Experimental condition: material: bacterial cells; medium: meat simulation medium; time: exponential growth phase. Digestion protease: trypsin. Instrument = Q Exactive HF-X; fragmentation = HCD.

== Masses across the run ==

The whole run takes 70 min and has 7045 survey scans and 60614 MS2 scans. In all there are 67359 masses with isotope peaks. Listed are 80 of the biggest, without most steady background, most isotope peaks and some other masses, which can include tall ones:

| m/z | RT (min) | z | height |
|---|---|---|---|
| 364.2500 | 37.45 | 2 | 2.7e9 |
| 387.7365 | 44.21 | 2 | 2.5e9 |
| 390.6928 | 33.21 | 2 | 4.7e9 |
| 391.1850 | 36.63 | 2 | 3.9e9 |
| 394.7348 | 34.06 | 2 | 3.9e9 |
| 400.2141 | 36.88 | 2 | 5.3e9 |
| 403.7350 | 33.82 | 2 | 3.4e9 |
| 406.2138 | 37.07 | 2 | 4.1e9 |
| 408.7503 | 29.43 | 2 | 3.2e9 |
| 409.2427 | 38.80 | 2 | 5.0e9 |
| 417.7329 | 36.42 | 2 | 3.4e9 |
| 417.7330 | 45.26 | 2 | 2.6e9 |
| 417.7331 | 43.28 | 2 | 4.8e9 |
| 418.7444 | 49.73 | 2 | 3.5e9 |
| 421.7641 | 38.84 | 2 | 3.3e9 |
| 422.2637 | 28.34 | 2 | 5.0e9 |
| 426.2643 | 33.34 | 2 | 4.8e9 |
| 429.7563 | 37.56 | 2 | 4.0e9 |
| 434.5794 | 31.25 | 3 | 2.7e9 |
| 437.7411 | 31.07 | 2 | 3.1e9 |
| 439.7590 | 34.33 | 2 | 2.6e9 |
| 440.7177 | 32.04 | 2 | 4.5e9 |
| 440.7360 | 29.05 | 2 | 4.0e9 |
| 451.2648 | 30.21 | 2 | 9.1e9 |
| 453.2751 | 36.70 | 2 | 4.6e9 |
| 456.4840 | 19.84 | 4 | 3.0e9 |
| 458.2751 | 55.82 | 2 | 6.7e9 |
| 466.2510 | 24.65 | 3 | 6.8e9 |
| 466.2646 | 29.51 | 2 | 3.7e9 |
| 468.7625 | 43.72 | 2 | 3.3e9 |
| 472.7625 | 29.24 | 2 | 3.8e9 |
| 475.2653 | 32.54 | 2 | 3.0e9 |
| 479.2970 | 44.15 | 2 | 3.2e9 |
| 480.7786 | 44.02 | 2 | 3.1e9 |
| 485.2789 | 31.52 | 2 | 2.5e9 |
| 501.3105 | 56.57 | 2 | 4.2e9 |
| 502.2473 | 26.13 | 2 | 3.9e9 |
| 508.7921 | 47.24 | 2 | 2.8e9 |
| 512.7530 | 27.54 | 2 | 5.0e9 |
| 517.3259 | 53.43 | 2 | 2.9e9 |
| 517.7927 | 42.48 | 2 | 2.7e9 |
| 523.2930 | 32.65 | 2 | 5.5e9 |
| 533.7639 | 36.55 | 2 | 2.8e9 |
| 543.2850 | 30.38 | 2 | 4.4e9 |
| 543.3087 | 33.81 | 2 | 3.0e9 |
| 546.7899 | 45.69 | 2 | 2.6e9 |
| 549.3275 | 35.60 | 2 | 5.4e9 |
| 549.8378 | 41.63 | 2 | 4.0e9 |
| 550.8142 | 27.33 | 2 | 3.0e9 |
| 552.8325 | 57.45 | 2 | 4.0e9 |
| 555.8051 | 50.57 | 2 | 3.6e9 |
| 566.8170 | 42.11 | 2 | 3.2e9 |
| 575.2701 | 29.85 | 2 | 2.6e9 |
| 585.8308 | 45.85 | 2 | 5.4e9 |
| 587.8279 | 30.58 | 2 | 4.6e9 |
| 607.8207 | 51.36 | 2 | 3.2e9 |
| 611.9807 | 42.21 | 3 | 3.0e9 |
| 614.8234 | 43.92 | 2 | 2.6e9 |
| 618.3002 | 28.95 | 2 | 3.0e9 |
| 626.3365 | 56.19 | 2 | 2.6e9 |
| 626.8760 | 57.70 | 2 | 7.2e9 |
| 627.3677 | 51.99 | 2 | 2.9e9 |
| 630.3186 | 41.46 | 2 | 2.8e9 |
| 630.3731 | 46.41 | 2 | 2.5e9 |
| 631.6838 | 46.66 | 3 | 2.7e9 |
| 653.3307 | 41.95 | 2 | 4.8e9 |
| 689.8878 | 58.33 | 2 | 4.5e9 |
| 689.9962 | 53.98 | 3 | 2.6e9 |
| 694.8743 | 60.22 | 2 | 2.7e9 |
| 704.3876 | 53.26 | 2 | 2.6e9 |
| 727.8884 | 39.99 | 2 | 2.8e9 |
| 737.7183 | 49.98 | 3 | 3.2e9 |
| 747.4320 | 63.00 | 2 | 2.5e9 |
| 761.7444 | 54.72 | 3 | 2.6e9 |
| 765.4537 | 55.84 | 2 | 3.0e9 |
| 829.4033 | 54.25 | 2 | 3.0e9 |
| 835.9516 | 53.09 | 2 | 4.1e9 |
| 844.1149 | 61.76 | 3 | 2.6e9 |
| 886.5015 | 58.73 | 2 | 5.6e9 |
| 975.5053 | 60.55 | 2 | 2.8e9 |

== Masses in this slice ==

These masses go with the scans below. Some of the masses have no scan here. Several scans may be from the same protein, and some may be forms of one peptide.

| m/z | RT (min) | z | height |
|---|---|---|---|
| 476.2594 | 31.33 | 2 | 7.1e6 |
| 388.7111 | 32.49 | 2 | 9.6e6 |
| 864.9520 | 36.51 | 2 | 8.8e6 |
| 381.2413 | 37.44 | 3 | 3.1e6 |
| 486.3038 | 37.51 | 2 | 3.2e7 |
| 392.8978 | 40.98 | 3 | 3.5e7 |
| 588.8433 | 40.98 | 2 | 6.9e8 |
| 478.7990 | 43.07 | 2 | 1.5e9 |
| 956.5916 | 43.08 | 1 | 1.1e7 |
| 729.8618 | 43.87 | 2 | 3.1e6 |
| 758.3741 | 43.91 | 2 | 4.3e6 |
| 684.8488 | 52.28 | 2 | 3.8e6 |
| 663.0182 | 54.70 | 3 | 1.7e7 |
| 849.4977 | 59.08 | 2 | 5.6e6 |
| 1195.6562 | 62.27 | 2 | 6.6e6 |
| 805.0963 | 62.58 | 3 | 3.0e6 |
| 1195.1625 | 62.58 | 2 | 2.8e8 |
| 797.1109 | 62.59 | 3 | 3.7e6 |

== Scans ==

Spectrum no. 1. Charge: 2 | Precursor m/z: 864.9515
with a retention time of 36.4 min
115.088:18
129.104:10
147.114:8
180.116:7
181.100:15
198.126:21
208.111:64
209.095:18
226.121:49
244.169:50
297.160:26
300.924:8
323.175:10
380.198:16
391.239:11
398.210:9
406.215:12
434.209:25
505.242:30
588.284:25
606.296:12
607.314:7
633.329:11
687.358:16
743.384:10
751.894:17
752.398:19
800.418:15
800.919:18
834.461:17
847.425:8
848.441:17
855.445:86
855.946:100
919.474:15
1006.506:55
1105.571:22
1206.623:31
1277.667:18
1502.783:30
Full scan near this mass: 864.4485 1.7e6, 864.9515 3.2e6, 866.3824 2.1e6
Fragment matches: 147.114 [y1], 244.169 [y2], 391.239 [y3], 848.441 [y7], 919.474 [y8], 1006.506 [y9], 1105.571 [y10], 1206.623 [y11], 1277.667 [y12], 1502.783 [y14], 751.894 [y14²⁺], 800.418 [y15²⁺], 226.121 [b2], 323.175 [b3], 129.104 [y1-H2O], 743.384 [y14-NH3²⁺], 208.111 [b2-H2O], 209.095 [b2-NH3], 434.209 [b4-NH3], 505.242 [b5-NH3], 606.296 [b6-NH3], 198.126 [a2], 855.445 [p-H2O²⁺], 855.946 [p-NH3²⁺], 297.160 [int(PQA)], 398.210 [int(PQAT)], 752.398 [y14²⁺ isotope], 800.919 [y15²⁺ isotope]
Ranked matches:
  QPPQATVSASQQNFPK as its M+1 isotope [0.99]
Source protein: a variant or close relative of DNA polymerase III polC-type (KIJ12_08020, A0A9Q3SY34)

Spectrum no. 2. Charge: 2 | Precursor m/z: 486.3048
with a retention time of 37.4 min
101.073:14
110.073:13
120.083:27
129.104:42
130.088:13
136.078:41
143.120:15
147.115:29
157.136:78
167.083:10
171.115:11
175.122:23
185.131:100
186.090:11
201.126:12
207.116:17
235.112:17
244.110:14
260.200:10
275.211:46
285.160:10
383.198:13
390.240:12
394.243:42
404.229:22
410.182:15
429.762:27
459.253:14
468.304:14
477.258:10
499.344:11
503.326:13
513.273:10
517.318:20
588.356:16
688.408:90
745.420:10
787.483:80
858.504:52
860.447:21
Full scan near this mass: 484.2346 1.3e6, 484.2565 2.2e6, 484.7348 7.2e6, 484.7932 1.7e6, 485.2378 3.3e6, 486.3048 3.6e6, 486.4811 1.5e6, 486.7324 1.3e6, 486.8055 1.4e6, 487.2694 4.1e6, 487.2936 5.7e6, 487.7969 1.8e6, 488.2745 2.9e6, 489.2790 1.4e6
Fragment matches: 147.115 [y1], 275.211 [y2], 390.240 [y3], 503.326 [y4], 688.408 [y6], 787.483 [y7], 394.243 [y7²⁺], 429.762 [y8²⁺], 185.131 [b2], 129.104 [y1-H2O], 130.088 [y1-NH3], 157.136 [a2], 143.120 [int(AV-CO)], 171.115 [int(AV)], 186.090 [int(GQ)], 285.160 [int(VGQ)], 101.073 [immonium Q]
Ranked matches:
  LAVGQLDKK [0.99]
Source protein: Large ribosomal subunit protein uL15 (rplO, A0A9Q3SXZ0)

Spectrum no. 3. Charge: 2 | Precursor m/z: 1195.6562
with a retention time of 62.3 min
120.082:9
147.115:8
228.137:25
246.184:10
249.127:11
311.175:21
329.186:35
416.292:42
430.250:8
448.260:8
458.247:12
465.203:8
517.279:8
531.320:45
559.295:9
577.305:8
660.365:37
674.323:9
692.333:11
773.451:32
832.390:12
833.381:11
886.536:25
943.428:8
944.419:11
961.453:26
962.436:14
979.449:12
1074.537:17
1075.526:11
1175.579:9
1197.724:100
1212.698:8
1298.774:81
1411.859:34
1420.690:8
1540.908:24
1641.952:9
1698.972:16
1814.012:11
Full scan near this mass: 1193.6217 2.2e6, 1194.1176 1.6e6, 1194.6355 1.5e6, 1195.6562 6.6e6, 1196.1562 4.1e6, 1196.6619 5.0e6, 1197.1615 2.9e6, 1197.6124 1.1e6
Fragment matches: 147.115 [y1], 246.184 [y2], 416.292 [y4], 531.320 [y5], 660.365 [y6], 773.451 [y7], 886.536 [y8], 1197.724 [y11], 1298.774 [y12], 1411.859 [y13], 1540.908 [y14], 1641.952 [y15], 1698.972 [y16], 1814.012 [y17], 228.137 [b2], 329.186 [b3], 577.305 [b5], 692.333 [b6], 979.449 [b9], 311.175 [b3-H2O], 458.247 [b4-H2O], 559.295 [b5-H2O], 674.323 [b6-H2O], 832.390 [b8-H2O], 833.381 [b8-NH3], 1175.579 [b11-H2O], 249.127 [int(TF)], 465.203 [int(TFTD)], 120.082 [immonium F]
Ranked matches:
  LNTFTDGTEITPTLLIEN[+0.9840]GIVK [0.99]
Source protein: Large ribosomal subunit protein uL15 (rplO, A0A9Q3SXZ0)

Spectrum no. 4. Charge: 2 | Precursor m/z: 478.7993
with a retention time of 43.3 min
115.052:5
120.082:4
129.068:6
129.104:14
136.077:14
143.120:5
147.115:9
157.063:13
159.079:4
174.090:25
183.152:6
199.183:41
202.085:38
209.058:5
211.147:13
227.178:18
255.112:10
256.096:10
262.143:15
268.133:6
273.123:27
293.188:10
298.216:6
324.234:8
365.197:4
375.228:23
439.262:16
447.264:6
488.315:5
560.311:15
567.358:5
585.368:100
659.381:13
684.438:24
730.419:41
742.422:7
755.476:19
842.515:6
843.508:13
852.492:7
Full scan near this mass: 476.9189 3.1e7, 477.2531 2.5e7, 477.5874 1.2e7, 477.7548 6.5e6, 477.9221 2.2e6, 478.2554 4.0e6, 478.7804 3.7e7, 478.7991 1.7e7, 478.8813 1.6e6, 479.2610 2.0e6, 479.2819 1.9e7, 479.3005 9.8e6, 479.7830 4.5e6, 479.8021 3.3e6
Fragment matches: 147.115 [y1], 262.143 [y2], 375.228 [y3], 560.311 [y5], 659.381 [y6], 730.419 [y7], 843.508 [y8], 227.178 [b2], 298.216 [b3], 129.104 [y1-H2O], 199.183 [a2]
Ranked matches:
  ILAVGQLDK [0.99]
Source protein: Large ribosomal subunit protein uL15 (rplO, A0A9Q3SXZ0)

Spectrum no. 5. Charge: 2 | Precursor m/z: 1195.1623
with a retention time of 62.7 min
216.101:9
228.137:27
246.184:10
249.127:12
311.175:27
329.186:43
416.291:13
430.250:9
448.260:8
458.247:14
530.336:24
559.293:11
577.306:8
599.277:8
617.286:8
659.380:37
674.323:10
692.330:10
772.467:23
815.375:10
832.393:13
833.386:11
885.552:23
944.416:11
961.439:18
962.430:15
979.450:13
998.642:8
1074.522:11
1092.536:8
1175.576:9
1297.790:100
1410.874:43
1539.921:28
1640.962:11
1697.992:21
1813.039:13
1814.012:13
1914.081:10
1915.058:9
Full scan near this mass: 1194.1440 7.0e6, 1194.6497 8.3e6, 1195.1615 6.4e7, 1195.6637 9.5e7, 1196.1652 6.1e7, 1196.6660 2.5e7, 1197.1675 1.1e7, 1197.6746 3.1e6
Compared with scan 3, this peptide measures about 0.99 Da lighter. Recurring here: that scan's b2, b3, b5, b6, b9, y2 and y4. Shifted by that mass: that scan's y5 to 530.336, y6 to 659.380, y7 to 772.467, y8 to 885.552, y12 to 1297.790.
Fragment matches: 246.184 [y2], 416.291 [y4], 530.336 [y5], 659.380 [y6], 772.467 [y7], 885.552 [y8], 998.642 [y9], 1297.790 [y12], 1410.874 [y13], 1539.921 [y14], 1640.962 [y15], 1697.992 [y16], 1914.081 [y18], 228.137 [b2], 329.186 [b3], 577.306 [b5], 692.330 [b6], 979.450 [b9], 1092.536 [b10], 311.175 [b3-H2O], 458.247 [b4-H2O], 559.293 [b5-H2O], 674.323 [b6-H2O], 832.393 [b8-H2O], 833.386 [b8-NH3], 961.439 [b9-H2O], 962.430 [b9-NH3], 1074.522 [b10-H2O], 1175.576 [b11-H2O], 216.101 [int(NT)], 249.127 [int(TF)]
Ranked matches:
  LNTFTDGTEITPTLLIENGIVK [0.99]
Source protein: Large ribosomal subunit protein uL15 (rplO, A0A9Q3SXZ0)

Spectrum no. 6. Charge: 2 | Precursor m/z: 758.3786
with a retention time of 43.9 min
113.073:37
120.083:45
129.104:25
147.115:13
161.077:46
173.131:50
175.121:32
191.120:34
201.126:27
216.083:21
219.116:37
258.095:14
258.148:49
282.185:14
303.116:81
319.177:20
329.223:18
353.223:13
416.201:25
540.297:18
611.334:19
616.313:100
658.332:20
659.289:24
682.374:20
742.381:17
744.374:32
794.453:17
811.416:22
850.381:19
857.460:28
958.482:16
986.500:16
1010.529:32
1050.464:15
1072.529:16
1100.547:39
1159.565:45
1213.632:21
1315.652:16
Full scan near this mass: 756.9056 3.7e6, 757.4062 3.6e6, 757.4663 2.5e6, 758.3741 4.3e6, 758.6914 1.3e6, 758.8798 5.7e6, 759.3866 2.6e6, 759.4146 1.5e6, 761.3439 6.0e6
Fragment matches: 175.121 [y1], 319.177 [y3], 616.313 [y6], 744.374 [y7], 857.460 [y8], 986.500 [y9], 1100.547 [y10], 1213.632 [y11], 303.116 [b2], 416.201 [b3], 659.289 [b5], 161.077 [a1]
Ranked matches:
  [+57.0215]-MNLNELQPAEGSR [0.60]
  M[+57.0215]NLNELQPAEGSR [0.10]
The site of the modification is ambiguous.
Source protein: Large ribosomal subunit protein uL15 (rplO, A0A9Q3SXZ0), if the peptide is right

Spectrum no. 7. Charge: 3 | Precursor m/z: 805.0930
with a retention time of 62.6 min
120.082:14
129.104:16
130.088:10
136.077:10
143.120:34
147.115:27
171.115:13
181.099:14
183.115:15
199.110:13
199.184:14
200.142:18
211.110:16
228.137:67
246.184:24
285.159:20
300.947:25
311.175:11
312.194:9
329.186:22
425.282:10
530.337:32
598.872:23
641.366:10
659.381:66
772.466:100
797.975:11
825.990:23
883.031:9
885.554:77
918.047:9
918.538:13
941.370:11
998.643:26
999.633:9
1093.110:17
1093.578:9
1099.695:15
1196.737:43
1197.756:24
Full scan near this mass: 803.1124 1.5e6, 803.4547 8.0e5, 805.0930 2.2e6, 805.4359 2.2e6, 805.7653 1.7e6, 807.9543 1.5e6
Fragment matches: 147.115 [y1], 246.184 [y2], 530.337 [y5], 659.381 [y6], 772.466 [y7], 885.554 [y8], 998.643 [y9], 1099.695 [y10], 1196.737 [y11], 598.872 [y11²⁺], 1093.578 [y20²⁺], 228.137 [b2], 329.186 [b3], 129.104 [y1-H2O], 130.088 [y1-NH3], 641.366 [y6-H2O], 211.110 [b2-NH3], 311.175 [b3-H2O], 200.142 [a2], 143.120 [int(GI-CO)], 171.115 [int(GI)], 181.099 [int(TP-H2O)], 199.110 [int(TP)], 285.159 [int(NGI)], 312.194 [int(ITP)], 425.282 [int(PTLL)], 120.082 [immonium F]
Ranked matches:
  LNTFTDGTEITPTLLIENGIVK + an aluminium ion in place of three protons (+23.958 Da) (site open) [0.40]
Source protein: Large ribosomal subunit protein uL15 (rplO, A0A9Q3SXZ0), if the peptide is right

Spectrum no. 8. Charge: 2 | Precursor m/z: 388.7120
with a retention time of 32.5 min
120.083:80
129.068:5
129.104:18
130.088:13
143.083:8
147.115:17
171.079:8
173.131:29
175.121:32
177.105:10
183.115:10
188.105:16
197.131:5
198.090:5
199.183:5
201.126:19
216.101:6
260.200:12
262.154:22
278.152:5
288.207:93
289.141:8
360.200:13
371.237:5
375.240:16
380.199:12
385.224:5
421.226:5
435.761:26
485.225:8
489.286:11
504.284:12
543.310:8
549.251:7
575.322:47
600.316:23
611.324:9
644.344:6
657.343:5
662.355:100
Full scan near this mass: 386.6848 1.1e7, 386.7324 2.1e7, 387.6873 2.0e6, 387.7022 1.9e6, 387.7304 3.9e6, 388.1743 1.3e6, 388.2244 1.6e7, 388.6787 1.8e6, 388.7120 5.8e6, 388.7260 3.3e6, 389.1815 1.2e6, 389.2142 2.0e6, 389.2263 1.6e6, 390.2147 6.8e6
Fragment matches: 175.121 [y1], 262.154 [y2], 375.240 [y3], 489.286 [y4], 360.200 [y6²⁺], 278.152 [y5-NH3²⁺], 177.105 [a2], 380.199 [p-NH3²⁺], 120.083 [immonium F]
Ranked matches:
  GFT[-18.0106]NISR [0.85]
Source protein: Large ribosomal subunit protein uL15 (rplO, A0A9Q3SXZ0)

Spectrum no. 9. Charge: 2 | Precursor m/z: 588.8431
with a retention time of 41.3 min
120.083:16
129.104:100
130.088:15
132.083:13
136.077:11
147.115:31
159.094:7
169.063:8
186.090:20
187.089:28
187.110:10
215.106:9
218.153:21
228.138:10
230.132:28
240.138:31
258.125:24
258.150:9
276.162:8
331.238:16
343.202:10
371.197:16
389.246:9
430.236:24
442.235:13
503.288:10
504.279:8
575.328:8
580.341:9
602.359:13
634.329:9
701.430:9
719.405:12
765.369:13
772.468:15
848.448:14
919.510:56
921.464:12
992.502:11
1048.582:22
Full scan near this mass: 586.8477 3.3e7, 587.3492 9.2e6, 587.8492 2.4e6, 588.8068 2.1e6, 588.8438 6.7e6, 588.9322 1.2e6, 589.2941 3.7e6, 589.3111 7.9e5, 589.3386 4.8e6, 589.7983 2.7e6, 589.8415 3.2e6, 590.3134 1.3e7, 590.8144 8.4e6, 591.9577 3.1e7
Fragment matches: 147.115 [y1], 276.162 [y2], 389.246 [y3], 503.288 [y4], 602.359 [y5], 701.430 [y6], 772.468 [y7], 1048.582 [y9], 258.150 [b2], 575.328 [b5], 129.104 [y1-H2O], 130.088 [y1-NH3], 240.138 [b2-H2O], 120.083 [immonium F]
Ranked matches:
  KEFAVVNLEK [0.99]
Source protein: Large ribosomal subunit protein uL15 (rplO, A0A9Q3SXZ0)

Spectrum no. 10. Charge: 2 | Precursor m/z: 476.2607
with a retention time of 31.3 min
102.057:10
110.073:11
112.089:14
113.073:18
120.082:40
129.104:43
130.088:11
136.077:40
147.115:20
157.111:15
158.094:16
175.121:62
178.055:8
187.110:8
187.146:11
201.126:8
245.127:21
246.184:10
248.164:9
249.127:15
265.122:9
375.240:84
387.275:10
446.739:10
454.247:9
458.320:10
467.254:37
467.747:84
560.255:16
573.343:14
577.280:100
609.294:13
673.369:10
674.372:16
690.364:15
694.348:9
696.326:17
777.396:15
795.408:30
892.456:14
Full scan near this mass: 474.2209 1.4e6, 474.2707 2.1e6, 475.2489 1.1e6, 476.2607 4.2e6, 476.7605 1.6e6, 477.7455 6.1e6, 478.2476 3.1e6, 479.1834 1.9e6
Fragment matches: 175.121 [y1], 375.240 [y3], 795.408 [y7], 577.280 [b5], 690.364 [b6], 777.396 [b7], 157.111 [y1-H2O], 158.094 [y1-NH3], 245.127 [y2-NH3], 560.255 [b5-NH3], 467.254 [p-H2O²⁺], 467.747 [p-NH3²⁺], 201.126 [int(IS)], 249.127 [int(FT)], 112.089 [immonium R-NH3], 120.082 [immonium F]
Ranked matches:
  RGFTN[+0.9840]ISR [0.98]
Source protein: Large ribosomal subunit protein uL15 (rplO, A0A9Q3SXZ0)

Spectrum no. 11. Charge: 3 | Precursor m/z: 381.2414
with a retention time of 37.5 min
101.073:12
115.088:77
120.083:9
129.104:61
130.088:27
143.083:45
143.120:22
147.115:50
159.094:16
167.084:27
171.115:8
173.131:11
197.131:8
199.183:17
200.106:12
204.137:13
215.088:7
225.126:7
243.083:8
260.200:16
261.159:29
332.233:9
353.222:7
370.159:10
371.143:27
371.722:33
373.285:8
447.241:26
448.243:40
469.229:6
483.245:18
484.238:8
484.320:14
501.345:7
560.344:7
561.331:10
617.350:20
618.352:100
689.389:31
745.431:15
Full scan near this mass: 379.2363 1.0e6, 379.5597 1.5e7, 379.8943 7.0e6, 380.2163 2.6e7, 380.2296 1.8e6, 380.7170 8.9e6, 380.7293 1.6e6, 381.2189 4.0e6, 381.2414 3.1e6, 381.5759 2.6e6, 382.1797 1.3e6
Fragment matches: 147.115 [y1], 332.233 [y2], 560.344 [y4], 745.431 [y6], 130.088 [y1-NH3], 199.183 [a2]
Ranked matches:
  ILAVGQLDK[+57.0215]K [0.35]
Source protein: Large ribosomal subunit protein uL15 (rplO, A0A9Q3SXZ0), if the peptide is right

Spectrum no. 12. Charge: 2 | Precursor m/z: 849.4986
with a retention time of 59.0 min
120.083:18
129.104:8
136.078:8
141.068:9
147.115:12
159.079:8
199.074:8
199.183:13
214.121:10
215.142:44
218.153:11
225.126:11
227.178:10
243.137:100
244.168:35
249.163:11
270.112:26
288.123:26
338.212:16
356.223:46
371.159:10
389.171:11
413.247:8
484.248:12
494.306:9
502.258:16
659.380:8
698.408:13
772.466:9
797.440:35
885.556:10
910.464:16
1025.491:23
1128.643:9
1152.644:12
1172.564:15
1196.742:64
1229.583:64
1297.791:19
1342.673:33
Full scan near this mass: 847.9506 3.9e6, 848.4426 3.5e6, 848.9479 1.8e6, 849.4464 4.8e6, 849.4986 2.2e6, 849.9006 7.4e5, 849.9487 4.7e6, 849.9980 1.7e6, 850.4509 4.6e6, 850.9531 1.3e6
Relative to scan 5, this peptide measures about 691.33 Da lighter. Recurring here: scan 5's y6, y7, y8 and y12. Moved by the same mass: that scan's b9 to 288.123 (b3 here).
Fragment matches: 147.115 [y1], 659.380 [y6], 772.466 [y7], 885.556 [y8], 1196.742 [y11], 1297.791 [y12], 159.079 [b2], 288.123 [b3], 502.258 [b5], 129.104 [y1-H2O], 141.068 [b2-H2O], 270.112 [b3-H2O], 484.248 [b5-H2O], 338.212 [int(LIE-H2O)], 356.223 [int(LIE)], 413.247 [int(ITPT)]
Ranked matches:
  GTEITPTLLIENGIVK [0.99]
Source protein: Large ribosomal subunit protein uL15 (rplO, A0A9Q3SXZ0)

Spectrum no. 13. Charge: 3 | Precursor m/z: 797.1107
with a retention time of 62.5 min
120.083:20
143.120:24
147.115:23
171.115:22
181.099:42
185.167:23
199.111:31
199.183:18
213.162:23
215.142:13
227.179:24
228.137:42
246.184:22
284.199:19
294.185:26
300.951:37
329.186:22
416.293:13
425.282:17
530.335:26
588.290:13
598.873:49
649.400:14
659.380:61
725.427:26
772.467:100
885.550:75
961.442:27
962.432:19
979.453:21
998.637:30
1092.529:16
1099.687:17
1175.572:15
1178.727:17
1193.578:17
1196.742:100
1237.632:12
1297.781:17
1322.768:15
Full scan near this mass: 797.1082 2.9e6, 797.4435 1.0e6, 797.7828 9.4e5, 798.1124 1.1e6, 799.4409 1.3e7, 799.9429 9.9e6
Same neutral mass as scan 5, in a different charge state and at about the same time. Shared peaks include scan 5's y2, y4, y5, y6, y7, y8, y9 and y12.
Fragment matches: 147.115 [y1], 246.184 [y2], 416.293 [y4], 530.335 [y5], 659.380 [y6], 772.467 [y7], 885.550 [y8], 998.637 [y9], 1099.687 [y10], 1196.742 [y11], 598.873 [y11²⁺], 1297.781 [y12], 649.400 [y12²⁺], 228.137 [b2], 329.186 [b3], 979.453 [b9], 1092.529 [b10], 1193.578 [b11], 1178.727 [y11-H2O], 961.442 [b9-H2O], 962.432 [b9-NH3], 1175.572 [b11-H2O], 143.120 [int(GI-CO)], 171.115 [int(GI)], 181.099 [int(TP-H2O)], 185.167 [int(IV-CO)], 199.111 [int(TP)], 199.183 [int(LL-CO)], 213.162 [int(IV)], 215.142 [int(IT)], 227.179 [int(LL)], 425.282 [int(PTLL)], 120.083 [immonium F]
Ranked matches:
  LNTFTDGTEITPTLLIENGIVK [0.99]
Source protein: Large ribosomal subunit protein uL15 (rplO, A0A9Q3SXZ0)

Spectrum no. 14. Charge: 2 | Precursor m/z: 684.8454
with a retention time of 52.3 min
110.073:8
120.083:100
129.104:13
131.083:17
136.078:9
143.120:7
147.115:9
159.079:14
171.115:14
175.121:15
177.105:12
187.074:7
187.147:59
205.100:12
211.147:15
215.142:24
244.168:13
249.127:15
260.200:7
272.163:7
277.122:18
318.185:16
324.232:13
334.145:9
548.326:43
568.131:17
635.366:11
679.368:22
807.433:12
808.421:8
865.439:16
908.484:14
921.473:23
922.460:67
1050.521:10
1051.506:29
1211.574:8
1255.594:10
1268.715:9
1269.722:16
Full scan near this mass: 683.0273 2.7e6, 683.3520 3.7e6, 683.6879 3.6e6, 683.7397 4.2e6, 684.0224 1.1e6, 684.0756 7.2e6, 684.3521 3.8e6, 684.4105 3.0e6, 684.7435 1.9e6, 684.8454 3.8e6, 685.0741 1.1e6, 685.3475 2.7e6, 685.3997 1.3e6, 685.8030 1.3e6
Fragment matches: 175.121 [y1], 548.326 [y4], 679.368 [y5], 865.439 [y7], 922.460 [y8], 1051.506 [y9], 1255.594 [y11], 171.115 [b2], 318.185 [b3], 143.120 [a2], 159.079 [int(EG-CO)], 177.105 [int(GF-CO)], 187.074 [int(EG)], 205.100 [int(GF)], 211.147 [int(PL)], 249.127 [int(FE-CO)], 277.122 [int(FE)], 334.145 [int(GFE)], 120.083 [immonium F], 136.078 [immonium Y]
Ranked matches:
  LGFEGGQ[+0.9840]MPLYR [0.95]
Source protein: Large ribosomal subunit protein uL15 (rplO, A0A9Q3SXZ0)

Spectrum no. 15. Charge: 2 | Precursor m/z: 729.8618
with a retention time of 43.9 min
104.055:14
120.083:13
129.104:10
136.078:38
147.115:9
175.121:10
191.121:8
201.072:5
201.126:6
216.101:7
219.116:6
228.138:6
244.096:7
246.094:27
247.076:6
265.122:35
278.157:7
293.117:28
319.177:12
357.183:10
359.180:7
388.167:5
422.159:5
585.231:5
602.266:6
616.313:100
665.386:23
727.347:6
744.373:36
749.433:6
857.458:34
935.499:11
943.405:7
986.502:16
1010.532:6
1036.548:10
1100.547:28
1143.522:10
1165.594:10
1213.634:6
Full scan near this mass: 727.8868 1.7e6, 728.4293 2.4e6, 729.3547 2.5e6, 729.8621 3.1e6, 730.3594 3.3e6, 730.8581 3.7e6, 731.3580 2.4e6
Fragment matches: 175.121 [y1], 319.177 [y3], 616.313 [y6], 744.373 [y7], 857.458 [y8], 986.502 [y9], 1100.547 [y10], 1213.634 [y11], 246.094 [b2], 359.180 [b3], 602.266 [b5], 727.347 [y7-NH3], 216.101 [int(NE-CO)], 228.138 [int(NL)], 244.096 [int(NE)], 357.183 [int(LNE)], 104.055 [immonium M]
Ranked matches:
  MNLNELQPAEGSR [0.99]
Source protein: Large ribosomal subunit protein uL15 (rplO, A0A9Q3SXZ0)

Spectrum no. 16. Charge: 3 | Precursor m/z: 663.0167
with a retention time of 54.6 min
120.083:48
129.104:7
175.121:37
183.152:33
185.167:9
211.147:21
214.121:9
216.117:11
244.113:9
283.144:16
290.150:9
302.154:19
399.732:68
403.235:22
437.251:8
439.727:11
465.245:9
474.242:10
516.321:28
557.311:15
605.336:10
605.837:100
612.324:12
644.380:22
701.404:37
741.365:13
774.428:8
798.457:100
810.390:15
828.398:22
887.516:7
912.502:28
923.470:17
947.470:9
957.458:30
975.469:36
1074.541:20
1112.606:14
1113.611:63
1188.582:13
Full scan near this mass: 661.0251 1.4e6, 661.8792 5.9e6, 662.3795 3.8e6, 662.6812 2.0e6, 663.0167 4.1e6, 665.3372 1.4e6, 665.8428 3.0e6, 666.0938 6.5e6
Fragment matches: 175.121 [y1], 290.150 [y2], 403.235 [y3], 516.321 [y4], 644.380 [y5], 701.404 [y6], 798.457 [y7], 399.732 [y7²⁺], 912.502 [y8], 612.324 [b5], 741.365 [b6], 828.398 [b7], 975.469 [b8], 1074.541 [b9], 1188.582 [b10], 810.390 [b7-H2O], 957.458 [b8-H2O], 185.167 [a2], 947.470 [a8], 214.121 [int(VN)], 283.144 [int(PGQ)], 120.083 [immonium F]
Ranked matches:
  IVDHFESFVNPGQLIDR as its M+1 isotope [0.99]
Source protein: DNA polymerase III polC-type (KIJ12_08020, A0A9Q3SY34)

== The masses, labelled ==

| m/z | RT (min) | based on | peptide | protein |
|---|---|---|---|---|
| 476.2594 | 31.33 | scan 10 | RGFTN[+0.9840]ISR | rplO |
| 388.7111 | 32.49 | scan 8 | GFT[-18.0106]NISR | rplO |
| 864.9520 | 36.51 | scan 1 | QPPQATVSASQQNFPK as its M+1 isotope | a variant or close relative of DNA polymerase III polC-type (A0A9Q3SY34) |
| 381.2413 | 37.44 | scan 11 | ILAVGQLDK[+57.0215]K (only a guess) | rplO, if the peptide is right |
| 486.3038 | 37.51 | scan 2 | LAVGQLDKK | rplO |
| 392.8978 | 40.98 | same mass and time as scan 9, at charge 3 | KEFAVVNLEK | rplO |
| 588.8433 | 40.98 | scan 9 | KEFAVVNLEK | rplO |
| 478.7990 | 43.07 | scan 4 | ILAVGQLDK | rplO |
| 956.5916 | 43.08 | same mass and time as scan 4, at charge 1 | ILAVGQLDK | rplO |
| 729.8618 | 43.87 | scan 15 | MNLNELQPAEGSR | rplO |
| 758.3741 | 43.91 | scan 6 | [+57.0215]-MNLNELQPAEGSR (uncertain) | rplO, if the peptide is right |
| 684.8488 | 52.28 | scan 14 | LGFEGGQ[+0.9840]MPLYR | rplO |
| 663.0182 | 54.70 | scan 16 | IVDHFESFVNPGQLIDR as its M+1 isotope | DNA polymerase III polC-type (A0A9Q3SY34) |
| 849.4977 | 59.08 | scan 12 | GTEITPTLLIENGIVK | rplO |
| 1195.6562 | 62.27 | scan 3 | LNTFTDGTEITPTLLIEN[+0.9840]GIVK | rplO |
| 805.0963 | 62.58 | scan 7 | LNTFTDGTEITPTLLIENGIVK with an aluminium ion in place of three protons (+23.958 Da); the site is not settled (only a guess) | rplO, if the peptide is right |
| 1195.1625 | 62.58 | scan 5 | LNTFTDGTEITPTLLIENGIVK | rplO |
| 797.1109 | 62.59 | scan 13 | LNTFTDGTEITPTLLIENGIVK | rplO |

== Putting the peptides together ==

- Scans 1 and 16: 2 peptides of DNA polymerase III polC-type (KIJ12_08020, A0A9Q3SY34) or of its close relatives.
- Scans 2, 3, 4, 5, 8, 9, 10, 12, 13, 14 and 15: 9 peptides of Large ribosomal subunit protein uL15 (rplO, A0A9Q3SXZ0). These scans cover residues 1-13, 46-57, 62-101 and 109-118 of its 144 residues. Scans 6, 7 and 11 may belong here too.